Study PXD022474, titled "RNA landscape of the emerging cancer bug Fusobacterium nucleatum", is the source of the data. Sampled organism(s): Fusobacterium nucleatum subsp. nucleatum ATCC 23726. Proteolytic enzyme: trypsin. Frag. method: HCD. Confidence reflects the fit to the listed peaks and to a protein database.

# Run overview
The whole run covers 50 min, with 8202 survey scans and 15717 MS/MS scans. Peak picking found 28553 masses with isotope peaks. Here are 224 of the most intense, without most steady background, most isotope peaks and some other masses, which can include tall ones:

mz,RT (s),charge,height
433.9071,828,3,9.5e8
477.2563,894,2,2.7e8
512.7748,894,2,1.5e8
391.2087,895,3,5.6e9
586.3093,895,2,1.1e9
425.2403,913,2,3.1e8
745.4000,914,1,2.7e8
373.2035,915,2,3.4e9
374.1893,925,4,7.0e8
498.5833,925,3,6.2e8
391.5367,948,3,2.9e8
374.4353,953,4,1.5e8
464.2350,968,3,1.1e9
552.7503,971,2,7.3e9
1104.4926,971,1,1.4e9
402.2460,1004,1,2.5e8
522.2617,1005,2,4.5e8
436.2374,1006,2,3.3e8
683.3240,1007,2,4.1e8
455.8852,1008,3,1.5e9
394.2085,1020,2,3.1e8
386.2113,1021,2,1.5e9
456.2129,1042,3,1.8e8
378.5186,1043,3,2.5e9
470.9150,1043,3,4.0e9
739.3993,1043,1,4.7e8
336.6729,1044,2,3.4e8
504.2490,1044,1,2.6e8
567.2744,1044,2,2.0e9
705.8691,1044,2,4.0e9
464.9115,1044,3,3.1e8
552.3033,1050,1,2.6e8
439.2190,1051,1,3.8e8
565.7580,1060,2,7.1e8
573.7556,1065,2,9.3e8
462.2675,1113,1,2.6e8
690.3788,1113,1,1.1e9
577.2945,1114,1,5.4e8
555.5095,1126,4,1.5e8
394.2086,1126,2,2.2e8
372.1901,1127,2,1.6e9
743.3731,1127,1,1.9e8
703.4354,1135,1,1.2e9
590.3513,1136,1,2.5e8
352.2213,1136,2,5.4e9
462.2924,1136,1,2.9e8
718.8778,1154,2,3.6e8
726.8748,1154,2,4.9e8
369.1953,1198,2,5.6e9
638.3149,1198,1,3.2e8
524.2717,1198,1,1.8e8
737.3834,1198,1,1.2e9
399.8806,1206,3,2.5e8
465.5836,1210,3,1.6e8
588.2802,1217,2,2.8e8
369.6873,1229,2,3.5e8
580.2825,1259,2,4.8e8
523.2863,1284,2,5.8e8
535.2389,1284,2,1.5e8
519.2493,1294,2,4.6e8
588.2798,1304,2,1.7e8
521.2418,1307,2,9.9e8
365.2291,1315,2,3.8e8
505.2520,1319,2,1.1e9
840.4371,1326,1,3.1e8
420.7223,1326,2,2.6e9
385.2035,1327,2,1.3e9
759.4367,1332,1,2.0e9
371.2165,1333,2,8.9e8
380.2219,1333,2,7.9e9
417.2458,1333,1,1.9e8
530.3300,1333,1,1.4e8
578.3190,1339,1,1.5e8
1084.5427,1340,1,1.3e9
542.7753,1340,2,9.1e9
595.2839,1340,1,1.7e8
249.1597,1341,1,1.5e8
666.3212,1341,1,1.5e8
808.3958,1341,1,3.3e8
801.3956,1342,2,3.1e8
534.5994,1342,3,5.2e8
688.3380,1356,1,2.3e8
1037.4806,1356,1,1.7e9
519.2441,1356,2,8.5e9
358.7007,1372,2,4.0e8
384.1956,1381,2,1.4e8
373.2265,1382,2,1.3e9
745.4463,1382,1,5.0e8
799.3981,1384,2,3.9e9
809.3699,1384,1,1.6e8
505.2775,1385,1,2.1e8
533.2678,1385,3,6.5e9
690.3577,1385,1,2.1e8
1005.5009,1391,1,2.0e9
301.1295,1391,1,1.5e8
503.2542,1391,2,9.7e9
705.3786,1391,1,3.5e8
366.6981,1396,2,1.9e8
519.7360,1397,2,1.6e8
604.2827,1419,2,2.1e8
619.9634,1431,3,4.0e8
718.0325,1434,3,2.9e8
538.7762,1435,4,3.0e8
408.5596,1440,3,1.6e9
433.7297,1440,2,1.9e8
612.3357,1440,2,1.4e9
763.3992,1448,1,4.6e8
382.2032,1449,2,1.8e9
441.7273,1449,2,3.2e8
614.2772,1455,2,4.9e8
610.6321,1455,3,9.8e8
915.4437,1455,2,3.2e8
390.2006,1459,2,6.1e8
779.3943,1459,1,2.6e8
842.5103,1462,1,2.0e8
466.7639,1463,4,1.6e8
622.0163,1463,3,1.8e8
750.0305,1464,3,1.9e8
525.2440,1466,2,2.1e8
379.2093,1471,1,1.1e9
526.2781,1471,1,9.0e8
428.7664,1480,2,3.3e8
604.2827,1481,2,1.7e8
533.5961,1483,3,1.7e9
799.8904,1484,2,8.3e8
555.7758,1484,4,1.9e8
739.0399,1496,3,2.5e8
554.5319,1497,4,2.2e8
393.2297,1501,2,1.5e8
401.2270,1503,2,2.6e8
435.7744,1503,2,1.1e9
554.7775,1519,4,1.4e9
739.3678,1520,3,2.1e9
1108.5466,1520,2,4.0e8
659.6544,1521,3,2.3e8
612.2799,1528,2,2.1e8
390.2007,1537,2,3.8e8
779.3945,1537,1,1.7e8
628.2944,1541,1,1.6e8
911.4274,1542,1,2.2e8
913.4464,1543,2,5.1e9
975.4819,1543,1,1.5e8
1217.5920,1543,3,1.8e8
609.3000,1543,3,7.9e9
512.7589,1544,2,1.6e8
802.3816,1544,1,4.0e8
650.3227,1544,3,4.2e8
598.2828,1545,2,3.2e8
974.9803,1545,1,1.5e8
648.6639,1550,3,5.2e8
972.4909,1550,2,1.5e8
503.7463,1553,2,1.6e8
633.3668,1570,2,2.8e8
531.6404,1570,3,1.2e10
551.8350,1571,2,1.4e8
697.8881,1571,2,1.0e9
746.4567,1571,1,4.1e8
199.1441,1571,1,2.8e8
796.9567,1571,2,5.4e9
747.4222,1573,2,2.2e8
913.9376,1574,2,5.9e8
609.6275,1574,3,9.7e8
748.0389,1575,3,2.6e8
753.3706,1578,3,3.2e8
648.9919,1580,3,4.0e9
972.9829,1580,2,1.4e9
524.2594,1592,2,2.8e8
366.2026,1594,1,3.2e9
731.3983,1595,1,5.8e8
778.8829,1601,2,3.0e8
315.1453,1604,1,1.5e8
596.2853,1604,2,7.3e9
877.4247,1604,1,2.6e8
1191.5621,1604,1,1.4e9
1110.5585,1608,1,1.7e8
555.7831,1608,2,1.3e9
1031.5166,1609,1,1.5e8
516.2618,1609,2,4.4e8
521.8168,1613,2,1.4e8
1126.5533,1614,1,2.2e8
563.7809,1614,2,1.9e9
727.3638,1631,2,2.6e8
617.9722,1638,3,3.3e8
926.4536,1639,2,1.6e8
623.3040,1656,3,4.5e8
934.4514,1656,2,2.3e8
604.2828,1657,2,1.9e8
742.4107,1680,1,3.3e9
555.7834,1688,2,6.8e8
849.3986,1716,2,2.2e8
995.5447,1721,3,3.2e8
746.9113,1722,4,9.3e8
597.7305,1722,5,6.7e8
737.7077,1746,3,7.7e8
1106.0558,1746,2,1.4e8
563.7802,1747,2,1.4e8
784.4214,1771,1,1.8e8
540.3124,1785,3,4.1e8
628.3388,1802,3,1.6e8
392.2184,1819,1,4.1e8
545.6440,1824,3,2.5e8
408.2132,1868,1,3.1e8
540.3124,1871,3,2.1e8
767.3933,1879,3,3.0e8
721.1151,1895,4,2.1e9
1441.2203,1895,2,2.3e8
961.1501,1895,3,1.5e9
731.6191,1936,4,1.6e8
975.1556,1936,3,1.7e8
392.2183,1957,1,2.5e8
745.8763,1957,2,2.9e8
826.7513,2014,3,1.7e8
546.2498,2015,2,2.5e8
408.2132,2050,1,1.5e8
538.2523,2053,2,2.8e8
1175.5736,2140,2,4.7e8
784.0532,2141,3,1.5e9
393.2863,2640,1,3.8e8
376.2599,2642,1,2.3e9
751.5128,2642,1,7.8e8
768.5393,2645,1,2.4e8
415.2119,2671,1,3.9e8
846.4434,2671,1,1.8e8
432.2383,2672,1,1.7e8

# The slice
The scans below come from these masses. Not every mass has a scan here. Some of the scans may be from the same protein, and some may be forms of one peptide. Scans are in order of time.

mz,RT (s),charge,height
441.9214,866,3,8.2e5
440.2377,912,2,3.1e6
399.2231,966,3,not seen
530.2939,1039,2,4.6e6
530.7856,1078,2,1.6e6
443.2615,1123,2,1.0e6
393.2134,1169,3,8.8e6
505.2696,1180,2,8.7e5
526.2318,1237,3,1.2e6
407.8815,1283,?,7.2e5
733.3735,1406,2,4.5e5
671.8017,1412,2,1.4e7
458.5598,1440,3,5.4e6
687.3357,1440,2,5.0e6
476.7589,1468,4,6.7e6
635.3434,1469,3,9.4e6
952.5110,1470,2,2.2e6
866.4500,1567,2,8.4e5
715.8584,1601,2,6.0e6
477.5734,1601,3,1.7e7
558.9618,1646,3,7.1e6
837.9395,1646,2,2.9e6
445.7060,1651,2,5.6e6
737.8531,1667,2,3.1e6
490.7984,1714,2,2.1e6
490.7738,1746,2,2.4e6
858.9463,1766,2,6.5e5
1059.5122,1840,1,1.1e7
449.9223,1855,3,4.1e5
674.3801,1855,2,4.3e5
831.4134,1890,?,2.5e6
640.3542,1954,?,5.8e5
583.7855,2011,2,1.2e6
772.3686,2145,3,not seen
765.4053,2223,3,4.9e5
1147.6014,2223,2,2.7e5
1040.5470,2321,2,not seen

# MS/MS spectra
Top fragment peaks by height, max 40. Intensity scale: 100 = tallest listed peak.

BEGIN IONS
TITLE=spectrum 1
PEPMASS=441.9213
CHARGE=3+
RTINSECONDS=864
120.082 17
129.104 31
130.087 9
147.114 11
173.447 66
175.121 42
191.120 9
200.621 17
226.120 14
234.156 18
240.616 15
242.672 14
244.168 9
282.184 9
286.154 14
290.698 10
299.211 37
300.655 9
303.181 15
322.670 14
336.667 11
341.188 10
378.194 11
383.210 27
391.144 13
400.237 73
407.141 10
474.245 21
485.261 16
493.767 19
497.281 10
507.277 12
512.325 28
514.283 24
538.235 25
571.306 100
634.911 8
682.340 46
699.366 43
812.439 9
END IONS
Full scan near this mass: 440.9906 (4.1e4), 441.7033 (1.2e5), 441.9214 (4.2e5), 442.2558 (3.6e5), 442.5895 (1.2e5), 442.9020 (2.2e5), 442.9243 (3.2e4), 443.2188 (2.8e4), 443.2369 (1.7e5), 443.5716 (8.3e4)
Call: KKSPALQGNPQR
Match confidence: 99%
Source protein: Small ribosomal subunit protein uS12 (rpsL, Q8RIL9)
Peak assignments:
m/z 175.12: y1
m/z 303.18: y2
m/z 400.24: y3
m/z 200.62: y3++
m/z 514.28: y4
m/z 571.31: y5
m/z 286.15: y5++
m/z 699.37: y6
m/z 812.44: y7
m/z 129.10: b2++
m/z 512.33: b5
m/z 383.21: y3-NH3
m/z 682.34: y6-NH3
m/z 226.12: int. PQ
m/z 282.18: int. PAL

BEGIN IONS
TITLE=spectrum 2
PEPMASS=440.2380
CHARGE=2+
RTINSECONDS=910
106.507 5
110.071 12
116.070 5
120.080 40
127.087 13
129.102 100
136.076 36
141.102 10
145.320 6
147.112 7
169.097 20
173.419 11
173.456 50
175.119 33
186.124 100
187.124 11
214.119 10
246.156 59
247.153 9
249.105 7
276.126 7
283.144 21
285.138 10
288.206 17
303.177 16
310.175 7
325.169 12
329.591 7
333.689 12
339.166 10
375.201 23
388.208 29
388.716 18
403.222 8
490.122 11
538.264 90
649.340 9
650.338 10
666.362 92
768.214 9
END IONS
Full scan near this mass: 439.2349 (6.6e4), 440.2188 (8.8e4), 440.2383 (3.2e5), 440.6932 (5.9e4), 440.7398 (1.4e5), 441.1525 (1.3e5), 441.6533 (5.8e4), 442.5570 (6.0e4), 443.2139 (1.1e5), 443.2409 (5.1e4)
Call: NVKYEAR
Match confidence: 98%
Source protein: Outer membrane protein, OMP85 family (HMPREF0397_1768, D5REY3)
Peak assignments:
m/z 175.12: y1
m/z 246.16: y2
m/z 375.20: y3
m/z 538.26: y4
m/z 666.36: y5
m/z 333.69: y5++
m/z 214.12: b2
m/z 649.34: y5-NH3
m/z 325.17: y5-NH3++
m/z 186.12: a2
m/z 136.08: Imm-Y
m/z 187.12: a2 iso1

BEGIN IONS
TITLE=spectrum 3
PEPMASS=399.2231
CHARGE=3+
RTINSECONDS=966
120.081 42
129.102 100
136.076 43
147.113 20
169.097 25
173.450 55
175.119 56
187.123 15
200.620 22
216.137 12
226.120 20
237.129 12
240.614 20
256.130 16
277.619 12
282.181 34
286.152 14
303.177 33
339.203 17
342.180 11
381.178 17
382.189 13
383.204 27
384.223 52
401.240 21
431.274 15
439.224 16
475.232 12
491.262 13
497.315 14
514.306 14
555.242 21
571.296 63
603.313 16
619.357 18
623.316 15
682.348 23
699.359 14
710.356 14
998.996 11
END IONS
Relative to scan 1, the neutral mass is about 128.09 Da lighter. Shared peaks include scan 1's y1, y2, y3++, y5, y5++ and y6. Moved by the same mass: scan 1's b5 to 384.22 (b4 here).
Call: KSPALQGNPQR
Match confidence: 99%
Source protein: Small ribosomal subunit protein uS12 (rpsL, Q8RIL9)
Peak assignments:
m/z 175.12: y1
m/z 303.18: y2
m/z 200.62: y3++
m/z 571.30: y5
m/z 286.15: y5++
m/z 699.36: y6
m/z 216.14: b2
m/z 384.22: b4
m/z 497.32: b5
m/z 383.20: y3-NH3
m/z 256.13: int. SPA
m/z 282.18: int. PAL

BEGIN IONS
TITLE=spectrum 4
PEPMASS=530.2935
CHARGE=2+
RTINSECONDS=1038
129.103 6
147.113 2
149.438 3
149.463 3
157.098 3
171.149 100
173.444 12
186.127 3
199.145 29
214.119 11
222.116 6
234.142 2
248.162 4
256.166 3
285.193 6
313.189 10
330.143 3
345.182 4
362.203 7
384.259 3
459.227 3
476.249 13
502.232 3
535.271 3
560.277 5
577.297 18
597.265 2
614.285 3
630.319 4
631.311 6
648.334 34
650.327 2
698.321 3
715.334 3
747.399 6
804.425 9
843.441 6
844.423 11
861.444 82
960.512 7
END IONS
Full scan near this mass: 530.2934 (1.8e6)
Call: VVGGVATNNTK
Match confidence: 99%
Source protein: Outer membrane protein, OMP85 family (HMPREF0397_1768, D5REY3)
Peak assignments:
m/z 147.11: y1
m/z 248.16: y2
m/z 362.20: y3
m/z 476.25: y4
m/z 577.30: y5
m/z 648.33: y6
m/z 747.40: y7
m/z 804.43: y8
m/z 861.44: y9
m/z 960.51: y10
m/z 199.15: b2
m/z 256.17: b3
m/z 313.19: b4
m/z 129.10: y1-H2O
m/z 345.18: y3-NH3
m/z 630.32: y6-H2O
m/z 631.31: y6-NH3
m/z 843.44: y9-H2O
m/z 844.42: y9-NH3
m/z 171.15: a2
m/z 285.19: a4
m/z 157.10: int. VG
m/z 214.12: int. VGG
m/z 330.14: int. TNN

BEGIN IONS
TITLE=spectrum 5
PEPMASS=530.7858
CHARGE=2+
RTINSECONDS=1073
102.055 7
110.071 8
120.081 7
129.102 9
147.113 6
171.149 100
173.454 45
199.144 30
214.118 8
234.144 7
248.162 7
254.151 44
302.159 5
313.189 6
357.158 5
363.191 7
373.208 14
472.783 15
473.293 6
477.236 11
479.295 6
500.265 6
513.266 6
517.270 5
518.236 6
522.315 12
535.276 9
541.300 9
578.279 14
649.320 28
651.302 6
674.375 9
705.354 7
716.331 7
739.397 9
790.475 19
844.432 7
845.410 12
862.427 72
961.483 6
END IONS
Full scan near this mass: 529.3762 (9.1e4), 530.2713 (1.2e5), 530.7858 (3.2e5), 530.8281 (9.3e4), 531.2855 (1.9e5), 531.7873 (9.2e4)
Relative to scan 4, the neutral mass is about 0.98 Da heavier. Recurring here: scan 4's b2, b4, y1 and y2. Moved by the same mass: that scan's y3 to 363.19, y4 to 477.24, y5 to 578.28, y6 to 649.32, y9 to 862.43.
Call: VVGGVATNN[Deamidated]TK
Match confidence: 90%
Other possibilities: VVGGVATN[Deamidated]NTK, probability 10%
The peaks do not settle the modification site.
Source protein: Outer membrane protein, OMP85 family (HMPREF0397_1768, D5REY3)
Peak assignments for the leading candidate:
m/z 147.11: y1
m/z 248.16: y2
m/z 363.19: y3
m/z 477.24: y4
m/z 578.28: y5
m/z 649.32: y6
m/z 862.43: y9
m/z 961.48: y10
m/z 199.14: b2
m/z 313.19: b4
m/z 129.10: y1-H2O
m/z 844.43: y9-H2O
m/z 845.41: y9-NH3
m/z 171.15: a2
m/z 214.12: int. VGG

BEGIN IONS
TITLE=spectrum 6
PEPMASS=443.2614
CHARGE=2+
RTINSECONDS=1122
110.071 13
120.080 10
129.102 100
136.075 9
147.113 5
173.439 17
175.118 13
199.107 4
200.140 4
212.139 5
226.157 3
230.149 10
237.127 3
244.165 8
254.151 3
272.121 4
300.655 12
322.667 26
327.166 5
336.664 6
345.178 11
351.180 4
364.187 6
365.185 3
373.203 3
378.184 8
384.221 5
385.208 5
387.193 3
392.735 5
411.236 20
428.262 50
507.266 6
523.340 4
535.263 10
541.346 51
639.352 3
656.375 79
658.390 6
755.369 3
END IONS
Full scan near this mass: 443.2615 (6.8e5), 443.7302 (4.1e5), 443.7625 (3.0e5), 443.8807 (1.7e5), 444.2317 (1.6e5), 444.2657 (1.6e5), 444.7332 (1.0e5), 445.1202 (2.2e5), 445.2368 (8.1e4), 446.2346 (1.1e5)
Call: TKDLPGVR
Match confidence: 99%
Source protein: Small ribosomal subunit protein uS12 (rpsL, Q8RIL9)
Peak assignments:
m/z 175.12: y1
m/z 428.26: y4
m/z 541.35: y5
m/z 656.38: y6
m/z 392.74: y7++
m/z 230.15: b2
m/z 345.18: b3
m/z 411.24: y4-NH3
m/z 639.35: y6-NH3
m/z 384.22: y7-NH3++
m/z 212.14: b2-H2O
m/z 327.17: b3-H2O
m/z 254.15: int. PGV

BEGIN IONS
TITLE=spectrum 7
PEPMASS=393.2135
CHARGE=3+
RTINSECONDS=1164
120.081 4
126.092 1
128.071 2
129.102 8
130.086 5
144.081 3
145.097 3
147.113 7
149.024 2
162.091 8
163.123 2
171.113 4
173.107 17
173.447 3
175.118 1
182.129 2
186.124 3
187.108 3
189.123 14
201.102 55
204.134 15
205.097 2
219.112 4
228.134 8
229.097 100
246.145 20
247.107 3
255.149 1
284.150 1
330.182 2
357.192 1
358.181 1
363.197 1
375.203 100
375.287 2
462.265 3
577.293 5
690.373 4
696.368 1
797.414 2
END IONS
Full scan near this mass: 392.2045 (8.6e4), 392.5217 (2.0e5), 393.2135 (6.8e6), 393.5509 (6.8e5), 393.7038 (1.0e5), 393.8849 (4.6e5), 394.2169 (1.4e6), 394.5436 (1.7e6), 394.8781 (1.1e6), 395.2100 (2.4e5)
Call: unknown

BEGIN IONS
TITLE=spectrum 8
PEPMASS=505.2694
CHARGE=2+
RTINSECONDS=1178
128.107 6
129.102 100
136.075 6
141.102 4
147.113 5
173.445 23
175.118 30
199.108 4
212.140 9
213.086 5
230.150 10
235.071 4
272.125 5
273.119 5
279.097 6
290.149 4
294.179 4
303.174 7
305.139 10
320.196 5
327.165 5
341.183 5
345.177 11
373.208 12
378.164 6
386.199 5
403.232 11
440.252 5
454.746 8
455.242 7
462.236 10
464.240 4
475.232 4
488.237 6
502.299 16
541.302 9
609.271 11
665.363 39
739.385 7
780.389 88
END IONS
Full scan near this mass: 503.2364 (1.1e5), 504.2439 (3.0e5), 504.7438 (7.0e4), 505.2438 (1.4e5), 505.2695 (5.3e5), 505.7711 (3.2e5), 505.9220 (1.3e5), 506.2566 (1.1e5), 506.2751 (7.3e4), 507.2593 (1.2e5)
Call: TKDYVIDR
Match confidence: 99%
Source protein: Outer membrane protein, OMP85 family (HMPREF0397_1768, D5REY3)
Peak assignments:
m/z 175.12: y1
m/z 290.15: y2
m/z 403.23: y3
m/z 502.30: y4
m/z 665.36: y5
m/z 780.39: y6
m/z 454.75: y7++
m/z 230.15: b2
m/z 345.18: b3
m/z 273.12: y2-NH3
m/z 212.14: b2-H2O
m/z 327.17: b3-H2O
m/z 279.10: int. DY
m/z 378.16: int. DYV
m/z 136.08: Imm-Y

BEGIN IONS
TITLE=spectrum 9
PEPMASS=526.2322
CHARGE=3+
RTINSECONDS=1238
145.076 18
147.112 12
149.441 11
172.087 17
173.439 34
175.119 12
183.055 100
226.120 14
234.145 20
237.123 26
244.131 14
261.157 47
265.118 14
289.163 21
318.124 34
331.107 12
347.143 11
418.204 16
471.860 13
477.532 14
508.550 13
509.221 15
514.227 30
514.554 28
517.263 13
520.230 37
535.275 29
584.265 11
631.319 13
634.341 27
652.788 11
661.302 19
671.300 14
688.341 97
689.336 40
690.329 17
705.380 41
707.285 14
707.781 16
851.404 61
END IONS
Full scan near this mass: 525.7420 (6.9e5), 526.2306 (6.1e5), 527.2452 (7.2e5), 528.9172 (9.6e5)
Call: no peptide assigned

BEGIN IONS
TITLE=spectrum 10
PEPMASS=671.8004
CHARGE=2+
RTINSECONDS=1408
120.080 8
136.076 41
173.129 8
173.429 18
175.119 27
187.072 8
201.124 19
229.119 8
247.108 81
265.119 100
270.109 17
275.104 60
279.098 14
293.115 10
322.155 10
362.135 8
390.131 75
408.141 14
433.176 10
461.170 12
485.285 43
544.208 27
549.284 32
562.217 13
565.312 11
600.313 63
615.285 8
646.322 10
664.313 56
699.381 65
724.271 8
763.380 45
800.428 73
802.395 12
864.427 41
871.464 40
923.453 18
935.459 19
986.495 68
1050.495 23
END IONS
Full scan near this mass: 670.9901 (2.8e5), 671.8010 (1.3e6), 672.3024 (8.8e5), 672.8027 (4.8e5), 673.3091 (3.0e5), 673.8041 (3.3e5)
Call: EYDATVDNLM[Oxidation]R
Match confidence: 99%
Source protein: Outer membrane protein, OMP85 family (HMPREF0397_1768, D5REY3)
Peak assignments:
m/z 175.12: y1
m/z 322.16: y2
m/z 549.28: y4
m/z 664.31: y5
m/z 763.38: y6
m/z 864.43: y7
m/z 935.46: y8
m/z 1050.50: y9
m/z 293.12: b2
m/z 408.14: b3
m/z 485.29: y4-CH4SO
m/z 600.31: y5-CH4SO
m/z 699.38: y6-CH4SO
m/z 800.43: y7-CH4SO
m/z 871.46: y8-CH4SO
m/z 986.50: y9-CH4SO
m/z 275.10: b2-H2O
m/z 390.13: b3-H2O
m/z 461.17: b4-H2O
m/z 562.22: b5-H2O
m/z 265.12: a2
m/z 173.13: int. TV-CO
m/z 187.07: int. DA
m/z 201.12: int. TV
m/z 279.10: int. YD
m/z 136.08: Imm-Y

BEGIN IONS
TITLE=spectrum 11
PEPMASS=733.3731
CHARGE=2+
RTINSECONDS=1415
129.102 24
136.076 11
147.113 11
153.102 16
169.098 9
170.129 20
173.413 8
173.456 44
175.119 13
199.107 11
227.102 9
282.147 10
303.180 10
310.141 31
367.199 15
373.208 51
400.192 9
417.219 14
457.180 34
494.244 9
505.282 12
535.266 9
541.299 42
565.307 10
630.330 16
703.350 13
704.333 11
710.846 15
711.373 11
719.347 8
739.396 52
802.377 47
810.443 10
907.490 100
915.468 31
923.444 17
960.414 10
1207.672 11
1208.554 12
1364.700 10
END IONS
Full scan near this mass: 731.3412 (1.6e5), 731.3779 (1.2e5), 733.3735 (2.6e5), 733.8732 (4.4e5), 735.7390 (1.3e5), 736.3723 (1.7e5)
Call: unidentified

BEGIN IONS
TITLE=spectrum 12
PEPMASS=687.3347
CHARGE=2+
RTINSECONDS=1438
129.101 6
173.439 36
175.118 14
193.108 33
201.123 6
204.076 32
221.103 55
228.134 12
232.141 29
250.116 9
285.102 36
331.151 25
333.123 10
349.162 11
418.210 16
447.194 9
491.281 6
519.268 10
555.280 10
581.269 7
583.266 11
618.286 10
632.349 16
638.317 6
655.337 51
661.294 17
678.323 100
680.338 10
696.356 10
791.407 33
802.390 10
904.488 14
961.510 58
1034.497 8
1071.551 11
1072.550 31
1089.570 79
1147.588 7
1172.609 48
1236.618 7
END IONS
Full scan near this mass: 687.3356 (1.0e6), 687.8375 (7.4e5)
Call: HM[Oxidation]QGLLPYGEGR
Match confidence: 99%
Source protein: Large ribosomal subunit protein bL35 (rpmI, Q8RGH1)
Peak assignments:
m/z 175.12: y1
m/z 232.14: y2
m/z 581.27: y5
m/z 678.32: y6
m/z 791.41: y7
m/z 904.49: y8
m/z 961.51: y9
m/z 1089.57: y10
m/z 285.10: b2
m/z 583.27: b5
m/z 696.36: b6
m/z 661.29: y6-NH3
m/z 331.15: y6-NH3++
m/z 1071.55: y10-H2O
m/z 1072.55: y10-NH3
m/z 1172.61: y11-CH4SO
m/z 221.10: b2-CH4SO
m/z 349.16: b3-CH4SO
m/z 519.27: b5-CH4SO
m/z 632.35: b6-CH4SO
m/z 655.34: prec-CH4SO++
m/z 333.12: int. M[Oxidation]QG

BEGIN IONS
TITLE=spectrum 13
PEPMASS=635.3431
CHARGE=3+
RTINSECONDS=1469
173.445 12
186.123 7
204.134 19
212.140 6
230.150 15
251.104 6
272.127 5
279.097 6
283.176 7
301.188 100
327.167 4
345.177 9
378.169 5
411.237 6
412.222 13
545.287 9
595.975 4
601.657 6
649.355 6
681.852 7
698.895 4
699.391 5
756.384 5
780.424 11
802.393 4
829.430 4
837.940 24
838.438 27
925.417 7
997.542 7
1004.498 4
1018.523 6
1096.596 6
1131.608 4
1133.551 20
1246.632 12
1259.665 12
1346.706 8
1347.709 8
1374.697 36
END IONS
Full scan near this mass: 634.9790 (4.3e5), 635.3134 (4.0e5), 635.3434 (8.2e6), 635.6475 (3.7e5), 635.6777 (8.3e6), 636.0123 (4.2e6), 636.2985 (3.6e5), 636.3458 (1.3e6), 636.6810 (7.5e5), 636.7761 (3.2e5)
Call: TKDYVIDREIEIQPGK
Match confidence: 90%
Source protein: Outer membrane protein, OMP85 family (HMPREF0397_1768, D5REY3)
Peak assignments:
m/z 204.13: y2
m/z 301.19: y3
m/z 649.36: y11++
m/z 698.90: y12++
m/z 780.42: y13++
m/z 837.94: y14++
m/z 601.66: y15+++
m/z 230.15: b2
m/z 345.18: b3
m/z 681.85: b11++
m/z 186.12: y2-H2O
m/z 283.18: y3-H2O
m/z 411.24: y4-H2O
m/z 412.22: y4-NH3
m/z 829.43: y14-NH3++
m/z 212.14: b2-H2O
m/z 327.17: b3-H2O
m/z 251.10: int. DY-CO
m/z 279.10: int. DY
m/z 378.17: int. DYV
m/z 699.39: y12++ iso1
m/z 838.44: y14++ iso1

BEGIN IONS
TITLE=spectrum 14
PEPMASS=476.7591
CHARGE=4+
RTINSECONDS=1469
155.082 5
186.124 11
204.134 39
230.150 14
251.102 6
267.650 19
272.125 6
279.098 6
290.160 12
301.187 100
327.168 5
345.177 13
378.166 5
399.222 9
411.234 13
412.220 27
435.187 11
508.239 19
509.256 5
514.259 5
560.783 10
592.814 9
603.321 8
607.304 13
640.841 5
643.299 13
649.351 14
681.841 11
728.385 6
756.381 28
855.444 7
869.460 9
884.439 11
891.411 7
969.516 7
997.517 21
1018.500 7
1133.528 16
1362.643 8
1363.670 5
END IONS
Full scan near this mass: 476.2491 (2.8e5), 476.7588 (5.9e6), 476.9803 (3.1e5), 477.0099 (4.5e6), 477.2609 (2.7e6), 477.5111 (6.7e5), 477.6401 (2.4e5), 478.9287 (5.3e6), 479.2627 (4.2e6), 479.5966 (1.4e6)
Same neutral mass as scan 13, at another charge and at about the same time. Shared peaks include scan 13's b2, b3, b11++, y2, y3 and y11++.
Call: TKDYVIDREIEIQPGK
Match confidence: 99%
Source protein: Outer membrane protein, OMP85 family (HMPREF0397_1768, D5REY3)
Peak assignments:
m/z 204.13: y2
m/z 301.19: y3
m/z 592.81: y10++
m/z 649.35: y11++
m/z 230.15: b2
m/z 345.18: b3
m/z 508.24: b4
m/z 607.30: b5
m/z 560.78: b9++
m/z 681.84: b11++
m/z 186.12: y2-H2O
m/z 411.23: y4-H2O
m/z 412.22: y4-NH3
m/z 640.84: y11-NH3++
m/z 327.17: b3-H2O
m/z 155.08: int. PG
m/z 251.10: int. DY-CO
m/z 279.10: int. DY
m/z 378.17: int. DYV
m/z 514.26: int. IDRE

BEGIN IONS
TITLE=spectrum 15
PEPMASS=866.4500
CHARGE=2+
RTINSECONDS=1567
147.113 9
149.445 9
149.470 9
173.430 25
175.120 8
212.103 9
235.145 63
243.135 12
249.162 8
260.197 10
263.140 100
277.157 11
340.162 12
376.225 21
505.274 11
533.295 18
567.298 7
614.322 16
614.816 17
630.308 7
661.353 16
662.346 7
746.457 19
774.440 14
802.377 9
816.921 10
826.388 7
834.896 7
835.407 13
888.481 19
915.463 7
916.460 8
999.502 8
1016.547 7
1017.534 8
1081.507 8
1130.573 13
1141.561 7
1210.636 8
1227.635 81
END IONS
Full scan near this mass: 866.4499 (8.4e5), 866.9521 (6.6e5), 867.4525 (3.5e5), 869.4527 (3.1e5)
Call: VYLEPNQNLQSGEIK
Match confidence: 99%
Source protein: POTRA domain protein, ShlB-type (tpsB2, D5RCX9)
Peak assignments:
m/z 147.11: y1
m/z 260.20: y2
m/z 533.30: y5
m/z 661.35: y6
m/z 774.44: y7
m/z 888.48: y8
m/z 1016.55: y9
m/z 1130.57: y10
m/z 1227.64: y11
m/z 614.32: y11++
m/z 816.92: y14++
m/z 263.14: b2
m/z 376.23: b3
m/z 999.50: y9-NH3
m/z 235.15: a2
m/z 212.10: int. PN
m/z 243.14: int. LE
m/z 249.16: int. YL-CO
m/z 277.16: int. YL
m/z 340.16: int. PNQ

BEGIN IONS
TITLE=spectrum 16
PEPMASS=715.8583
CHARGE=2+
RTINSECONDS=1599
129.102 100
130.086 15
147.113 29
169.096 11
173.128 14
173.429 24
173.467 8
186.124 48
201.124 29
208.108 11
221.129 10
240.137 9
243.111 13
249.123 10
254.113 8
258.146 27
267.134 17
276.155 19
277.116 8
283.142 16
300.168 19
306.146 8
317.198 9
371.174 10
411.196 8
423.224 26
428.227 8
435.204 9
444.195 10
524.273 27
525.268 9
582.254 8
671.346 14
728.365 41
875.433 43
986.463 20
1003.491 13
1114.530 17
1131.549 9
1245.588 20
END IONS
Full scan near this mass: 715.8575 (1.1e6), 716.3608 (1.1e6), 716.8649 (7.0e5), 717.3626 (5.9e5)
Call: GKNQQFGFTFEK
Match confidence: 99%
Source protein: Outer membrane protein, OMP85 family (HMPREF0397_1768, D5REY3)
Peak assignments:
m/z 147.11: y1
m/z 276.16: y2
m/z 423.22: y3
m/z 524.27: y4
m/z 671.35: y5
m/z 728.37: y6
m/z 875.43: y7
m/z 1003.49: y8
m/z 1131.55: y9
m/z 1245.59: y10
m/z 186.12: b2
m/z 300.17: b3
m/z 428.23: b4
m/z 129.10: y1-H2O
m/z 130.09: y1-NH3
m/z 258.15: y2-H2O
m/z 986.46: y8-NH3
m/z 1114.53: y9-NH3
m/z 169.10: b2-NH3
m/z 283.14: b3-NH3
m/z 411.20: b4-NH3
m/z 221.13: int. FT-CO
m/z 243.11: int. NQ
m/z 249.12: int. FT
m/z 277.12: int. FE
m/z 306.15: int. GFT

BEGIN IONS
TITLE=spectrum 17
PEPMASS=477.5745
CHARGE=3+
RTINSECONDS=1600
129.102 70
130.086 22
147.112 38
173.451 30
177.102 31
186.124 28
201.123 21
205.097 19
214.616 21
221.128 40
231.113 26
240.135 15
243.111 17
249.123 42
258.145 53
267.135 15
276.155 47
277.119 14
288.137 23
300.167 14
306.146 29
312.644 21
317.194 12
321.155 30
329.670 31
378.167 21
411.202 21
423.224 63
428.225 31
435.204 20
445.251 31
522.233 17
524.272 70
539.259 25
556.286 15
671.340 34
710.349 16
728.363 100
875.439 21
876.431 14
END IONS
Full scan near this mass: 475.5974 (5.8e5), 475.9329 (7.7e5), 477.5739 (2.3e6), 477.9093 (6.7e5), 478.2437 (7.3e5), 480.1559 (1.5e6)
The same neutral mass as scan 16, at another charge and at about the same time. Recurring here: scan 16's b4, y1, y2, y3, y4, y5, y6 and y7.
Call: GKNQQFGFTFEK
Match confidence: 99%
Source protein: Outer membrane protein, OMP85 family (HMPREF0397_1768, D5REY3)
Peak assignments:
m/z 147.11: y1
m/z 276.16: y2
m/z 423.22: y3
m/z 524.27: y4
m/z 671.34: y5
m/z 728.36: y6
m/z 875.44: y7
m/z 186.12: b2
m/z 300.17: b3
m/z 428.23: b4
m/z 214.62: b4++
m/z 556.29: b5
m/z 129.10: y1-H2O
m/z 130.09: y1-NH3
m/z 258.15: y2-H2O
m/z 710.35: y6-H2O
m/z 411.20: b4-NH3
m/z 539.26: b5-NH3
m/z 177.10: int. FG-CO
m/z 205.10: int. FG
m/z 221.13: int. FT-CO
m/z 231.11: int. FT-H2O
m/z 243.11: int. NQ
m/z 249.12: int. FT
m/z 277.12: int. FE
m/z 288.14: int. GFT-H2O
m/z 306.15: int. GFT
m/z 378.17: int. TFE

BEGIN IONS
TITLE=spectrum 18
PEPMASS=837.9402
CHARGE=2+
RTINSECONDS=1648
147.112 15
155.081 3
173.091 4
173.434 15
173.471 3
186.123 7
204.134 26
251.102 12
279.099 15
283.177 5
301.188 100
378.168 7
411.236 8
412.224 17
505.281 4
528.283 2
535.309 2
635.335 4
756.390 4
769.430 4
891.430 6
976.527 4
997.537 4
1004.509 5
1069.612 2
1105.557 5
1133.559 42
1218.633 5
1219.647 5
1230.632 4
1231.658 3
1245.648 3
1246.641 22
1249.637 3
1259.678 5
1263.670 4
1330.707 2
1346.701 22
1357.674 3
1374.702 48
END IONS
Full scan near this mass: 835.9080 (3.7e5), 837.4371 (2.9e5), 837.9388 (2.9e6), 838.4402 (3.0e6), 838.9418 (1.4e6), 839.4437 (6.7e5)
Compared with scan 14, the neutral mass is about 229.14 Da lighter. Shared peaks include that scan's y2 and y3. Shifted by that mass: that scan's b4 to 279.10 (b2 here), b5 to 378.17 (b3 here).
Call: DYVIDREIEIQPGK
Match confidence: 99%
Source protein: Outer membrane protein, OMP85 family (HMPREF0397_1768, D5REY3)
Peak assignments:
m/z 147.11: y1
m/z 204.13: y2
m/z 301.19: y3
m/z 1069.61: y9
m/z 535.31: y9++
m/z 279.10: b2
m/z 378.17: b3
m/z 891.43: b7
m/z 1004.51: b8
m/z 1133.56: b9
m/z 1246.64: b10
m/z 1374.70: b11
m/z 186.12: y2-H2O
m/z 283.18: y3-H2O
m/z 411.24: y4-H2O
m/z 412.22: y4-NH3
m/z 1357.67: b11-NH3
m/z 756.39: b13-NH3++
m/z 251.10: a2
m/z 1105.56: a9
m/z 1346.70: a11
m/z 155.08: int. PG
m/z 528.28: int. REIE

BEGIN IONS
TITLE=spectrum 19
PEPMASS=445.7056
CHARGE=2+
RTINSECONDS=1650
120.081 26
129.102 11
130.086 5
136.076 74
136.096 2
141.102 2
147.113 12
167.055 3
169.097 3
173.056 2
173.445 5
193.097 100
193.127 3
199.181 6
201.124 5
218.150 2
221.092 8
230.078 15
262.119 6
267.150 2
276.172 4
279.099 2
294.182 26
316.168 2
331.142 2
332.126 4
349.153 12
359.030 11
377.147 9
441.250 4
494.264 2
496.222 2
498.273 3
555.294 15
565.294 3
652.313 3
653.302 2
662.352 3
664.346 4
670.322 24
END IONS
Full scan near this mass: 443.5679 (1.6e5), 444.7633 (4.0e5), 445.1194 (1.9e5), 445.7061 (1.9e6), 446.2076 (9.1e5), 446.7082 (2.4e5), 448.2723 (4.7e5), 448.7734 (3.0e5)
Call: GYDGGFFK
Match confidence: 99%
Source protein: Outer membrane protein, OMP85 family (HMPREF0397_1768, D5REY3)
Peak assignments:
m/z 147.11: y1
m/z 294.18: y2
m/z 441.25: y3
m/z 498.27: y4
m/z 555.29: y5
m/z 670.32: y6
m/z 221.09: b2
m/z 129.10: y1-H2O
m/z 130.09: y1-NH3
m/z 276.17: y2-H2O
m/z 652.31: y6-H2O
m/z 193.10: a2
m/z 173.06: int. DG
m/z 230.08: int. DGG
m/z 262.12: int. GGF
m/z 279.10: int. YD
m/z 377.15: int. DGGF
m/z 120.08: Imm-F
m/z 136.08: Imm-Y

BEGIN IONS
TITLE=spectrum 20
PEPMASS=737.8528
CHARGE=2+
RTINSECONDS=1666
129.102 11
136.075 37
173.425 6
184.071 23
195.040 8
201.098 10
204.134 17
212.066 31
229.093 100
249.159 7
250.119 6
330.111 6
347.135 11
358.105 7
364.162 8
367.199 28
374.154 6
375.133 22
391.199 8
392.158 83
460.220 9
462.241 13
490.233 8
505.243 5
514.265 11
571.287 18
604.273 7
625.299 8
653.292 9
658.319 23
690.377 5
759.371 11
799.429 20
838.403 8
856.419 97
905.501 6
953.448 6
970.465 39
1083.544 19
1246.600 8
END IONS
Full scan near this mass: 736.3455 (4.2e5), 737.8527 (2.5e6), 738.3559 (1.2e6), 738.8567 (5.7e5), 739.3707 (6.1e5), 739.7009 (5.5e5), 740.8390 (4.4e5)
Call: NNYLNPTSGFYGK
Match confidence: 99%
Source protein: Outer membrane protein, OMP85 family (HMPREF0397_1768, D5REY3)
Peak assignments:
m/z 204.13: y2
m/z 367.20: y3
m/z 514.27: y4
m/z 571.29: y5
m/z 658.32: y6
m/z 759.37: y7
m/z 856.42: y8
m/z 970.47: y9
m/z 1083.54: y10
m/z 1246.60: y11
m/z 229.09: b2
m/z 392.16: b3
m/z 505.24: b4
m/z 129.10: y1-H2O
m/z 838.40: y8-H2O
m/z 953.45: y9-NH3
m/z 212.07: b2-NH3
m/z 375.13: b3-NH3
m/z 201.10: a2
m/z 364.16: a3
m/z 391.20: int. NYL
m/z 490.23: int. PTSGF
m/z 653.29: int. PTSGFY
m/z 136.08: Imm-Y

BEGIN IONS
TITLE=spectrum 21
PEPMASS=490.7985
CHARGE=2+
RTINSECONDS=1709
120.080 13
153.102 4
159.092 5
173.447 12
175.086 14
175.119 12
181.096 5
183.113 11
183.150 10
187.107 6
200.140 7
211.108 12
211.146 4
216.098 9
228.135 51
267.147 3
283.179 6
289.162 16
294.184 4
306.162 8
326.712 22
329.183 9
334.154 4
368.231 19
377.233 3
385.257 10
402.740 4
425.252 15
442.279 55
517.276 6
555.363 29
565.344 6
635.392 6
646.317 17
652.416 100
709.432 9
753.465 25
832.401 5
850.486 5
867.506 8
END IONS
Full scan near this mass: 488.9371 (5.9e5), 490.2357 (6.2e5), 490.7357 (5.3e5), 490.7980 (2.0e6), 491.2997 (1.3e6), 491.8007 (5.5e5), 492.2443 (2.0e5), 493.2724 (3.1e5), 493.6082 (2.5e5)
Call: LNTPIGPLR
Match confidence: 99%
Source protein: Outer membrane protein, OMP85 family (HMPREF0397_1768, D5REY3)
Peak assignments:
m/z 175.12: y1
m/z 385.26: y3
m/z 442.28: y4
m/z 555.36: y5
m/z 652.42: y6
m/z 326.71: y6++
m/z 753.47: y7
m/z 377.23: y7++
m/z 867.51: y8
m/z 228.14: b2
m/z 329.18: b3
m/z 368.23: y3-NH3
m/z 425.25: y4-NH3
m/z 635.39: y6-NH3
m/z 850.49: y8-NH3
m/z 211.11: b2-NH3
m/z 200.14: a2
m/z 183.15: int. PI-CO
m/z 211.15: int. PI
m/z 216.10: int. NT

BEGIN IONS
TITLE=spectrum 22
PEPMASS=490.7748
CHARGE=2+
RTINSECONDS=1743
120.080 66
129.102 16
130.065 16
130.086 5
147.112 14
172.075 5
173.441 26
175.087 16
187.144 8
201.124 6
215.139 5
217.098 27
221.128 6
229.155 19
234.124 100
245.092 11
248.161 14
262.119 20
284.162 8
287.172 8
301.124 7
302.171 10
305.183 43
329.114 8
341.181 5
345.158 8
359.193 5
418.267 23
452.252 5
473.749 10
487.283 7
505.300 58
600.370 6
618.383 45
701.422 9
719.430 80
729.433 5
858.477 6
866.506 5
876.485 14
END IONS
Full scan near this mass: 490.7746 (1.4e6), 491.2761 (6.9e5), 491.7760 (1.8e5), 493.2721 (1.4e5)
Call: NFTLSLGTK
Match confidence: 99%
Source protein: Outer membrane protein, OMP85 family (HMPREF0397_1768, D5REY3)
Peak assignments:
m/z 147.11: y1
m/z 248.16: y2
m/z 305.18: y3
m/z 418.27: y4
m/z 505.30: y5
m/z 618.38: y6
m/z 719.43: y7
m/z 866.51: y8
m/z 262.12: b2
m/z 129.10: y1-H2O
m/z 130.09: y1-NH3
m/z 287.17: y3-H2O
m/z 201.12: y4-NH3++
m/z 600.37: y6-H2O
m/z 701.42: y7-H2O
m/z 245.09: b2-NH3
m/z 345.16: b3-H2O
m/z 234.12: a2
m/z 187.14: int. TL-CO
m/z 215.14: int. TL
m/z 284.16: int. TLS-H2O
m/z 302.17: int. TLS
m/z 359.19: int. SLGT
m/z 120.08: Imm-F

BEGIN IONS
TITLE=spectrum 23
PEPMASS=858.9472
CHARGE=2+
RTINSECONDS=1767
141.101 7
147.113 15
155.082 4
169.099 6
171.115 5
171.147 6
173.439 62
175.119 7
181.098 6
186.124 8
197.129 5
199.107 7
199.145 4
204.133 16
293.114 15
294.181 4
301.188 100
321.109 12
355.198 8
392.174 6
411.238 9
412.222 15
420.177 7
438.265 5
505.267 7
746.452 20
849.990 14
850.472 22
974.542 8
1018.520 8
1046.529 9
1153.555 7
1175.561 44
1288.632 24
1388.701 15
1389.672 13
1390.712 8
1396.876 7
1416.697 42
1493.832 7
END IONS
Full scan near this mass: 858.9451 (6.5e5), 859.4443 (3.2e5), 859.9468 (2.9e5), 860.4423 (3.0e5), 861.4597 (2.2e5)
Against scan 18, this peptide measures about 42.01 Da heavier. The peaks in common include scan 18's y1, y2 and y3. Moved by the same mass: scan 18's b2 to 321.11, b3 to 420.18, b8 to 1046.53, b9 to 1175.56, b10 to 1288.63.
Call: [Acetyl]-DYVIDREIEIQPGK
Match confidence: 85%
Source protein: Outer membrane protein, OMP85 family (HMPREF0397_1768, D5REY3)
Peak assignments:
m/z 147.11: y1
m/z 204.13: y2
m/z 301.19: y3
m/z 321.11: b2
m/z 420.18: b3
m/z 1046.53: b8
m/z 1175.56: b9
m/z 1288.63: b10
m/z 1416.70: b11
m/z 186.12: y2-H2O
m/z 411.24: y4-H2O
m/z 412.22: y4-NH3
m/z 293.11: a2
m/z 1018.52: a8
m/z 1388.70: a11
m/z 155.08: int. PG

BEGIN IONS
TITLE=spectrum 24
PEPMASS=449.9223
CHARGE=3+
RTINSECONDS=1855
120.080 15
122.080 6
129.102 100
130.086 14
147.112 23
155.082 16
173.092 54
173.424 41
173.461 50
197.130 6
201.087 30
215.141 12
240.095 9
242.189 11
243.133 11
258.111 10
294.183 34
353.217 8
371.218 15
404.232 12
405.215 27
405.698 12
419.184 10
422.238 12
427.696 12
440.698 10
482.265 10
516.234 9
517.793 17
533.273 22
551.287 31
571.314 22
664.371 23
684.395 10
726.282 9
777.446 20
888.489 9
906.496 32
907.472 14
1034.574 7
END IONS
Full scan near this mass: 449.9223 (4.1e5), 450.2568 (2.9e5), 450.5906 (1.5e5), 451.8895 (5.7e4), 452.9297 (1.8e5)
Call: AEIKELLEQFK
Match confidence: 99%
Source protein: 2-hydroxyglutaryl-CoA dehydratase D-component (hgdB, D5RC19)
Peak assignments:
m/z 147.11: y1
m/z 294.18: y2
m/z 422.24: y3
m/z 551.29: y4
m/z 664.37: y5
m/z 777.45: y6
m/z 906.50: y7
m/z 1034.57: y8
m/z 517.79: y8++
m/z 201.09: b2
m/z 571.31: b5
m/z 684.40: b6
m/z 129.10: y1-H2O
m/z 130.09: y1-NH3
m/z 404.23: y3-H2O
m/z 405.22: y3-NH3
m/z 533.27: y4-H2O
m/z 888.49: y7-H2O
m/z 173.09: a2
m/z 215.14: int. EI-CO
m/z 242.19: int. IK
m/z 243.13: int. EI
m/z 258.11: int. EQ
m/z 120.08: Imm-F

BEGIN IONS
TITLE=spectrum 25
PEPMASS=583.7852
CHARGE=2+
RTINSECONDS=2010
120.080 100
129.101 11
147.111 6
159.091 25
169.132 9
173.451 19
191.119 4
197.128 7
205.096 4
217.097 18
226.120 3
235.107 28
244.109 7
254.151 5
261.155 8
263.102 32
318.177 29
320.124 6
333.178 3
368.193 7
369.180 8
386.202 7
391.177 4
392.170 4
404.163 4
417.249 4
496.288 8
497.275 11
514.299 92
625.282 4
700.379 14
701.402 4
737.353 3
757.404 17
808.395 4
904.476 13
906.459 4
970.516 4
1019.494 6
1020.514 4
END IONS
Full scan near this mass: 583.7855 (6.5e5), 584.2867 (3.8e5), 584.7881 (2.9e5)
Call: FDFGWPVGNK
Match confidence: 99%
Source protein: Outer membrane protein, OMP85 family (HMPREF0397_1768, D5REY3)
Peak assignments:
m/z 147.11: y1
m/z 261.16: y2
m/z 318.18: y3
m/z 417.25: y4
m/z 514.30: y5
m/z 700.38: y6
m/z 757.40: y7
m/z 904.48: y8
m/z 1019.49: y9
m/z 263.10: b2
m/z 129.10: y1-H2O
m/z 497.28: y5-NH3
m/z 235.11: a2
m/z 169.13: int. PV-CO
m/z 197.13: int. PV
m/z 205.10: int. FG
m/z 244.11: int. GW
m/z 254.15: int. PVG
m/z 320.12: int. DFG
m/z 368.19: int. PVGN
m/z 391.18: int. FGW
m/z 120.08: Imm-F
m/z 159.09: Imm-W

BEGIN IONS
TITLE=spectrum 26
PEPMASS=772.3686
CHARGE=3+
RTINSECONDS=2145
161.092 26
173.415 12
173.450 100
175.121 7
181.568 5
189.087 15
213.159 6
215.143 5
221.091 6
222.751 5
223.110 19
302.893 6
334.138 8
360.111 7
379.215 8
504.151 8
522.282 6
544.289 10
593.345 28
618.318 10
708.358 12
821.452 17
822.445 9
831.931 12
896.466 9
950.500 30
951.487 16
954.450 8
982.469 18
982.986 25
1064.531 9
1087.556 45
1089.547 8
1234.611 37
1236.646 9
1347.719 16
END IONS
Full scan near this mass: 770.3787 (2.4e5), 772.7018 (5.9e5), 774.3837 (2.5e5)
Call: TSYGDEDSILFHEIDTIGFR
Match confidence: 99%
Source protein: Outer membrane protein, OMP85 family (HMPREF0397_1768, D5REY3)
Peak assignments:
m/z 175.12: y1
m/z 379.22: y3
m/z 593.35: y5
m/z 708.36: y6
m/z 821.45: y7
m/z 950.50: y8
m/z 1087.56: y9
m/z 544.29: y9++
m/z 1234.61: y10
m/z 1347.72: y11
m/z 831.93: y14++
m/z 896.47: y15++
m/z 982.47: y17++
m/z 189.09: b2
m/z 334.14: b3-H2O
m/z 161.09: a2

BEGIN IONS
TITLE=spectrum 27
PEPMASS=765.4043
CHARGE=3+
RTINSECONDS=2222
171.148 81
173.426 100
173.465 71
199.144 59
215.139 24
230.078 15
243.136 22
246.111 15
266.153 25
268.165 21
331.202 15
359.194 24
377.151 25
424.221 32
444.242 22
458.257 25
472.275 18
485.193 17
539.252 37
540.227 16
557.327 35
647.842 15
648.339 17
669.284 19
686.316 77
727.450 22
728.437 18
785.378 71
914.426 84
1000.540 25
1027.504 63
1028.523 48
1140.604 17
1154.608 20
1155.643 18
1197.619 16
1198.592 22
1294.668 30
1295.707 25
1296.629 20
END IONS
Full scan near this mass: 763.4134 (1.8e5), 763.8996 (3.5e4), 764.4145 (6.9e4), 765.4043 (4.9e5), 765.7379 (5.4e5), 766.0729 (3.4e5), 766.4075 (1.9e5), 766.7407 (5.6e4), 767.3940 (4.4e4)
Call: VVTSGIITDNPGLLEVFDNYK
Match confidence: 99%
Source protein: 2-hydroxyglutaryl-CoA dehydratase D-component (hgdB, D5RC19)
Peak assignments:
m/z 424.22: y3
m/z 539.25: y4
m/z 686.32: y5
m/z 785.38: y6
m/z 914.43: y7
m/z 1027.50: y8
m/z 1140.60: y9
m/z 1197.62: y10
m/z 1294.67: y11
m/z 647.84: y11++
m/z 199.14: b2
m/z 444.24: b5
m/z 557.33: b6
m/z 1000.54: b10
m/z 1154.61: b12
m/z 669.28: y5-NH3
m/z 171.15: a2
m/z 215.14: int. IT
m/z 230.08: int. DN
m/z 243.14: int. LE
m/z 246.11: int. TSG
m/z 268.17: int. PGL
m/z 359.19: int. TSGI
m/z 648.34: y11++ iso1

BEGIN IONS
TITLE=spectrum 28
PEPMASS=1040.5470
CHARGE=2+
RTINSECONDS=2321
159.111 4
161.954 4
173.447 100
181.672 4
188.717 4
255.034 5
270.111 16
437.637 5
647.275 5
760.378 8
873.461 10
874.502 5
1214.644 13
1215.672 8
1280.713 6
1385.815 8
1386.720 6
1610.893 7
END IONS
Call: SIPGDPEGIDLILLIDEDR
Match confidence: 60%
Source protein: Outer membrane protein, OMP85 family (HMPREF0397_1768, D5REY3), if the peptide is right
Peak assignments:
m/z 760.38: y6
m/z 873.46: y7
m/z 1214.64: y10
m/z 1610.89: y14

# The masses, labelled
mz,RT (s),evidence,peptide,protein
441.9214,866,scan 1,KKSPALQGNPQR,rpsL
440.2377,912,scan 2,NVKYEAR,"Outer membrane protein, OMP85 family (D5REY3)"
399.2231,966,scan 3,KSPALQGNPQR,rpsL
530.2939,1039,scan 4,VVGGVATNNTK,"Outer membrane protein, OMP85 family (D5REY3)"
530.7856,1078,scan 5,VVGGVATNN[Deamidated]TK (site uncertain),"Outer membrane protein, OMP85 family (D5REY3)"
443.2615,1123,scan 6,TKDLPGVR,rpsL
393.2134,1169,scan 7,no label,-
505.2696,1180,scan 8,TKDYVIDR,"Outer membrane protein, OMP85 family (D5REY3)"
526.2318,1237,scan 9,no label,-
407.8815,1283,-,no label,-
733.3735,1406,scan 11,no label,-
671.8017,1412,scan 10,EYDATVDNLM[Oxidation]R,"Outer membrane protein, OMP85 family (D5REY3)"
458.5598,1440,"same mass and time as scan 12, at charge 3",HM[Oxidation]QGLLPYGEGR,rpmI
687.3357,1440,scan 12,HM[Oxidation]QGLLPYGEGR,rpmI
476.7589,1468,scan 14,TKDYVIDREIEIQPGK,"Outer membrane protein, OMP85 family (D5REY3)"
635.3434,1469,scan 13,TKDYVIDREIEIQPGK,"Outer membrane protein, OMP85 family (D5REY3)"
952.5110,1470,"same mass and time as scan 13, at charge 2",TKDYVIDREIEIQPGK,"Outer membrane protein, OMP85 family (D5REY3)"
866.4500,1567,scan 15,VYLEPNQNLQSGEIK,tpsB2
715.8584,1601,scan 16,GKNQQFGFTFEK,"Outer membrane protein, OMP85 family (D5REY3)"
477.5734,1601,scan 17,GKNQQFGFTFEK,"Outer membrane protein, OMP85 family (D5REY3)"
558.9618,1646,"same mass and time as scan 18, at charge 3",DYVIDREIEIQPGK,"Outer membrane protein, OMP85 family (D5REY3)"
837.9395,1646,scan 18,DYVIDREIEIQPGK,"Outer membrane protein, OMP85 family (D5REY3)"
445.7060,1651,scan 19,GYDGGFFK,"Outer membrane protein, OMP85 family (D5REY3)"
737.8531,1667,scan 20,NNYLNPTSGFYGK,"Outer membrane protein, OMP85 family (D5REY3)"
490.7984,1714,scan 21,LNTPIGPLR,"Outer membrane protein, OMP85 family (D5REY3)"
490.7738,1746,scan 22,NFTLSLGTK,"Outer membrane protein, OMP85 family (D5REY3)"
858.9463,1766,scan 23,[Acetyl]-DYVIDREIEIQPGK,"Outer membrane protein, OMP85 family (D5REY3)"
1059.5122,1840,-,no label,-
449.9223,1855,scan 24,AEIKELLEQFK,hgdB
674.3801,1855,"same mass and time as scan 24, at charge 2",AEIKELLEQFK,hgdB
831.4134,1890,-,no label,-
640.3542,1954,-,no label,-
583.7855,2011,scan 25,FDFGWPVGNK,"Outer membrane protein, OMP85 family (D5REY3)"
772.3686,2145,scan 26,TSYGDEDSILFHEIDTIGFR,"Outer membrane protein, OMP85 family (D5REY3)"
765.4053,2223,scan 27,VVTSGIITDNPGLLEVFDNYK,hgdB
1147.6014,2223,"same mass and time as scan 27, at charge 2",VVTSGIITDNPGLLEVFDNYK,hgdB
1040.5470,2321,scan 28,SIPGDPEGIDLILLIDEDR (uncertain),"Outer membrane protein, OMP85 family (D5REY3), if the peptide is right"

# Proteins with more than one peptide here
- Scans 1, 3 and 6: 3 peptides of Small ribosomal subunit protein uS12 (rpsL, Q8RIL9). These scans cover residues 19-30 and 87-94 of its 122 residues.
- Scans 2, 4, 5, 8, 10, 13, 14, 16, 17, 18, 19, 20, 21, 22, 23, 25 and 26: 13 peptides of Outer membrane protein, OMP85 family (HMPREF0397_1768, D5REY3). These scans cover residues 298-313, 319-329, 335-341, 389-400, 432-451, 461-469, 523-535, 575-585, 600-607 and 668-686 of its 702 residues. Scan 28 may belong here too.
- Scans 24 and 27: 2 peptides of 2-hydroxyglutaryl-CoA dehydratase D-component (hgdB, D5RC19). These scans cover residues 2-12 and 235-255 of its 382 residues.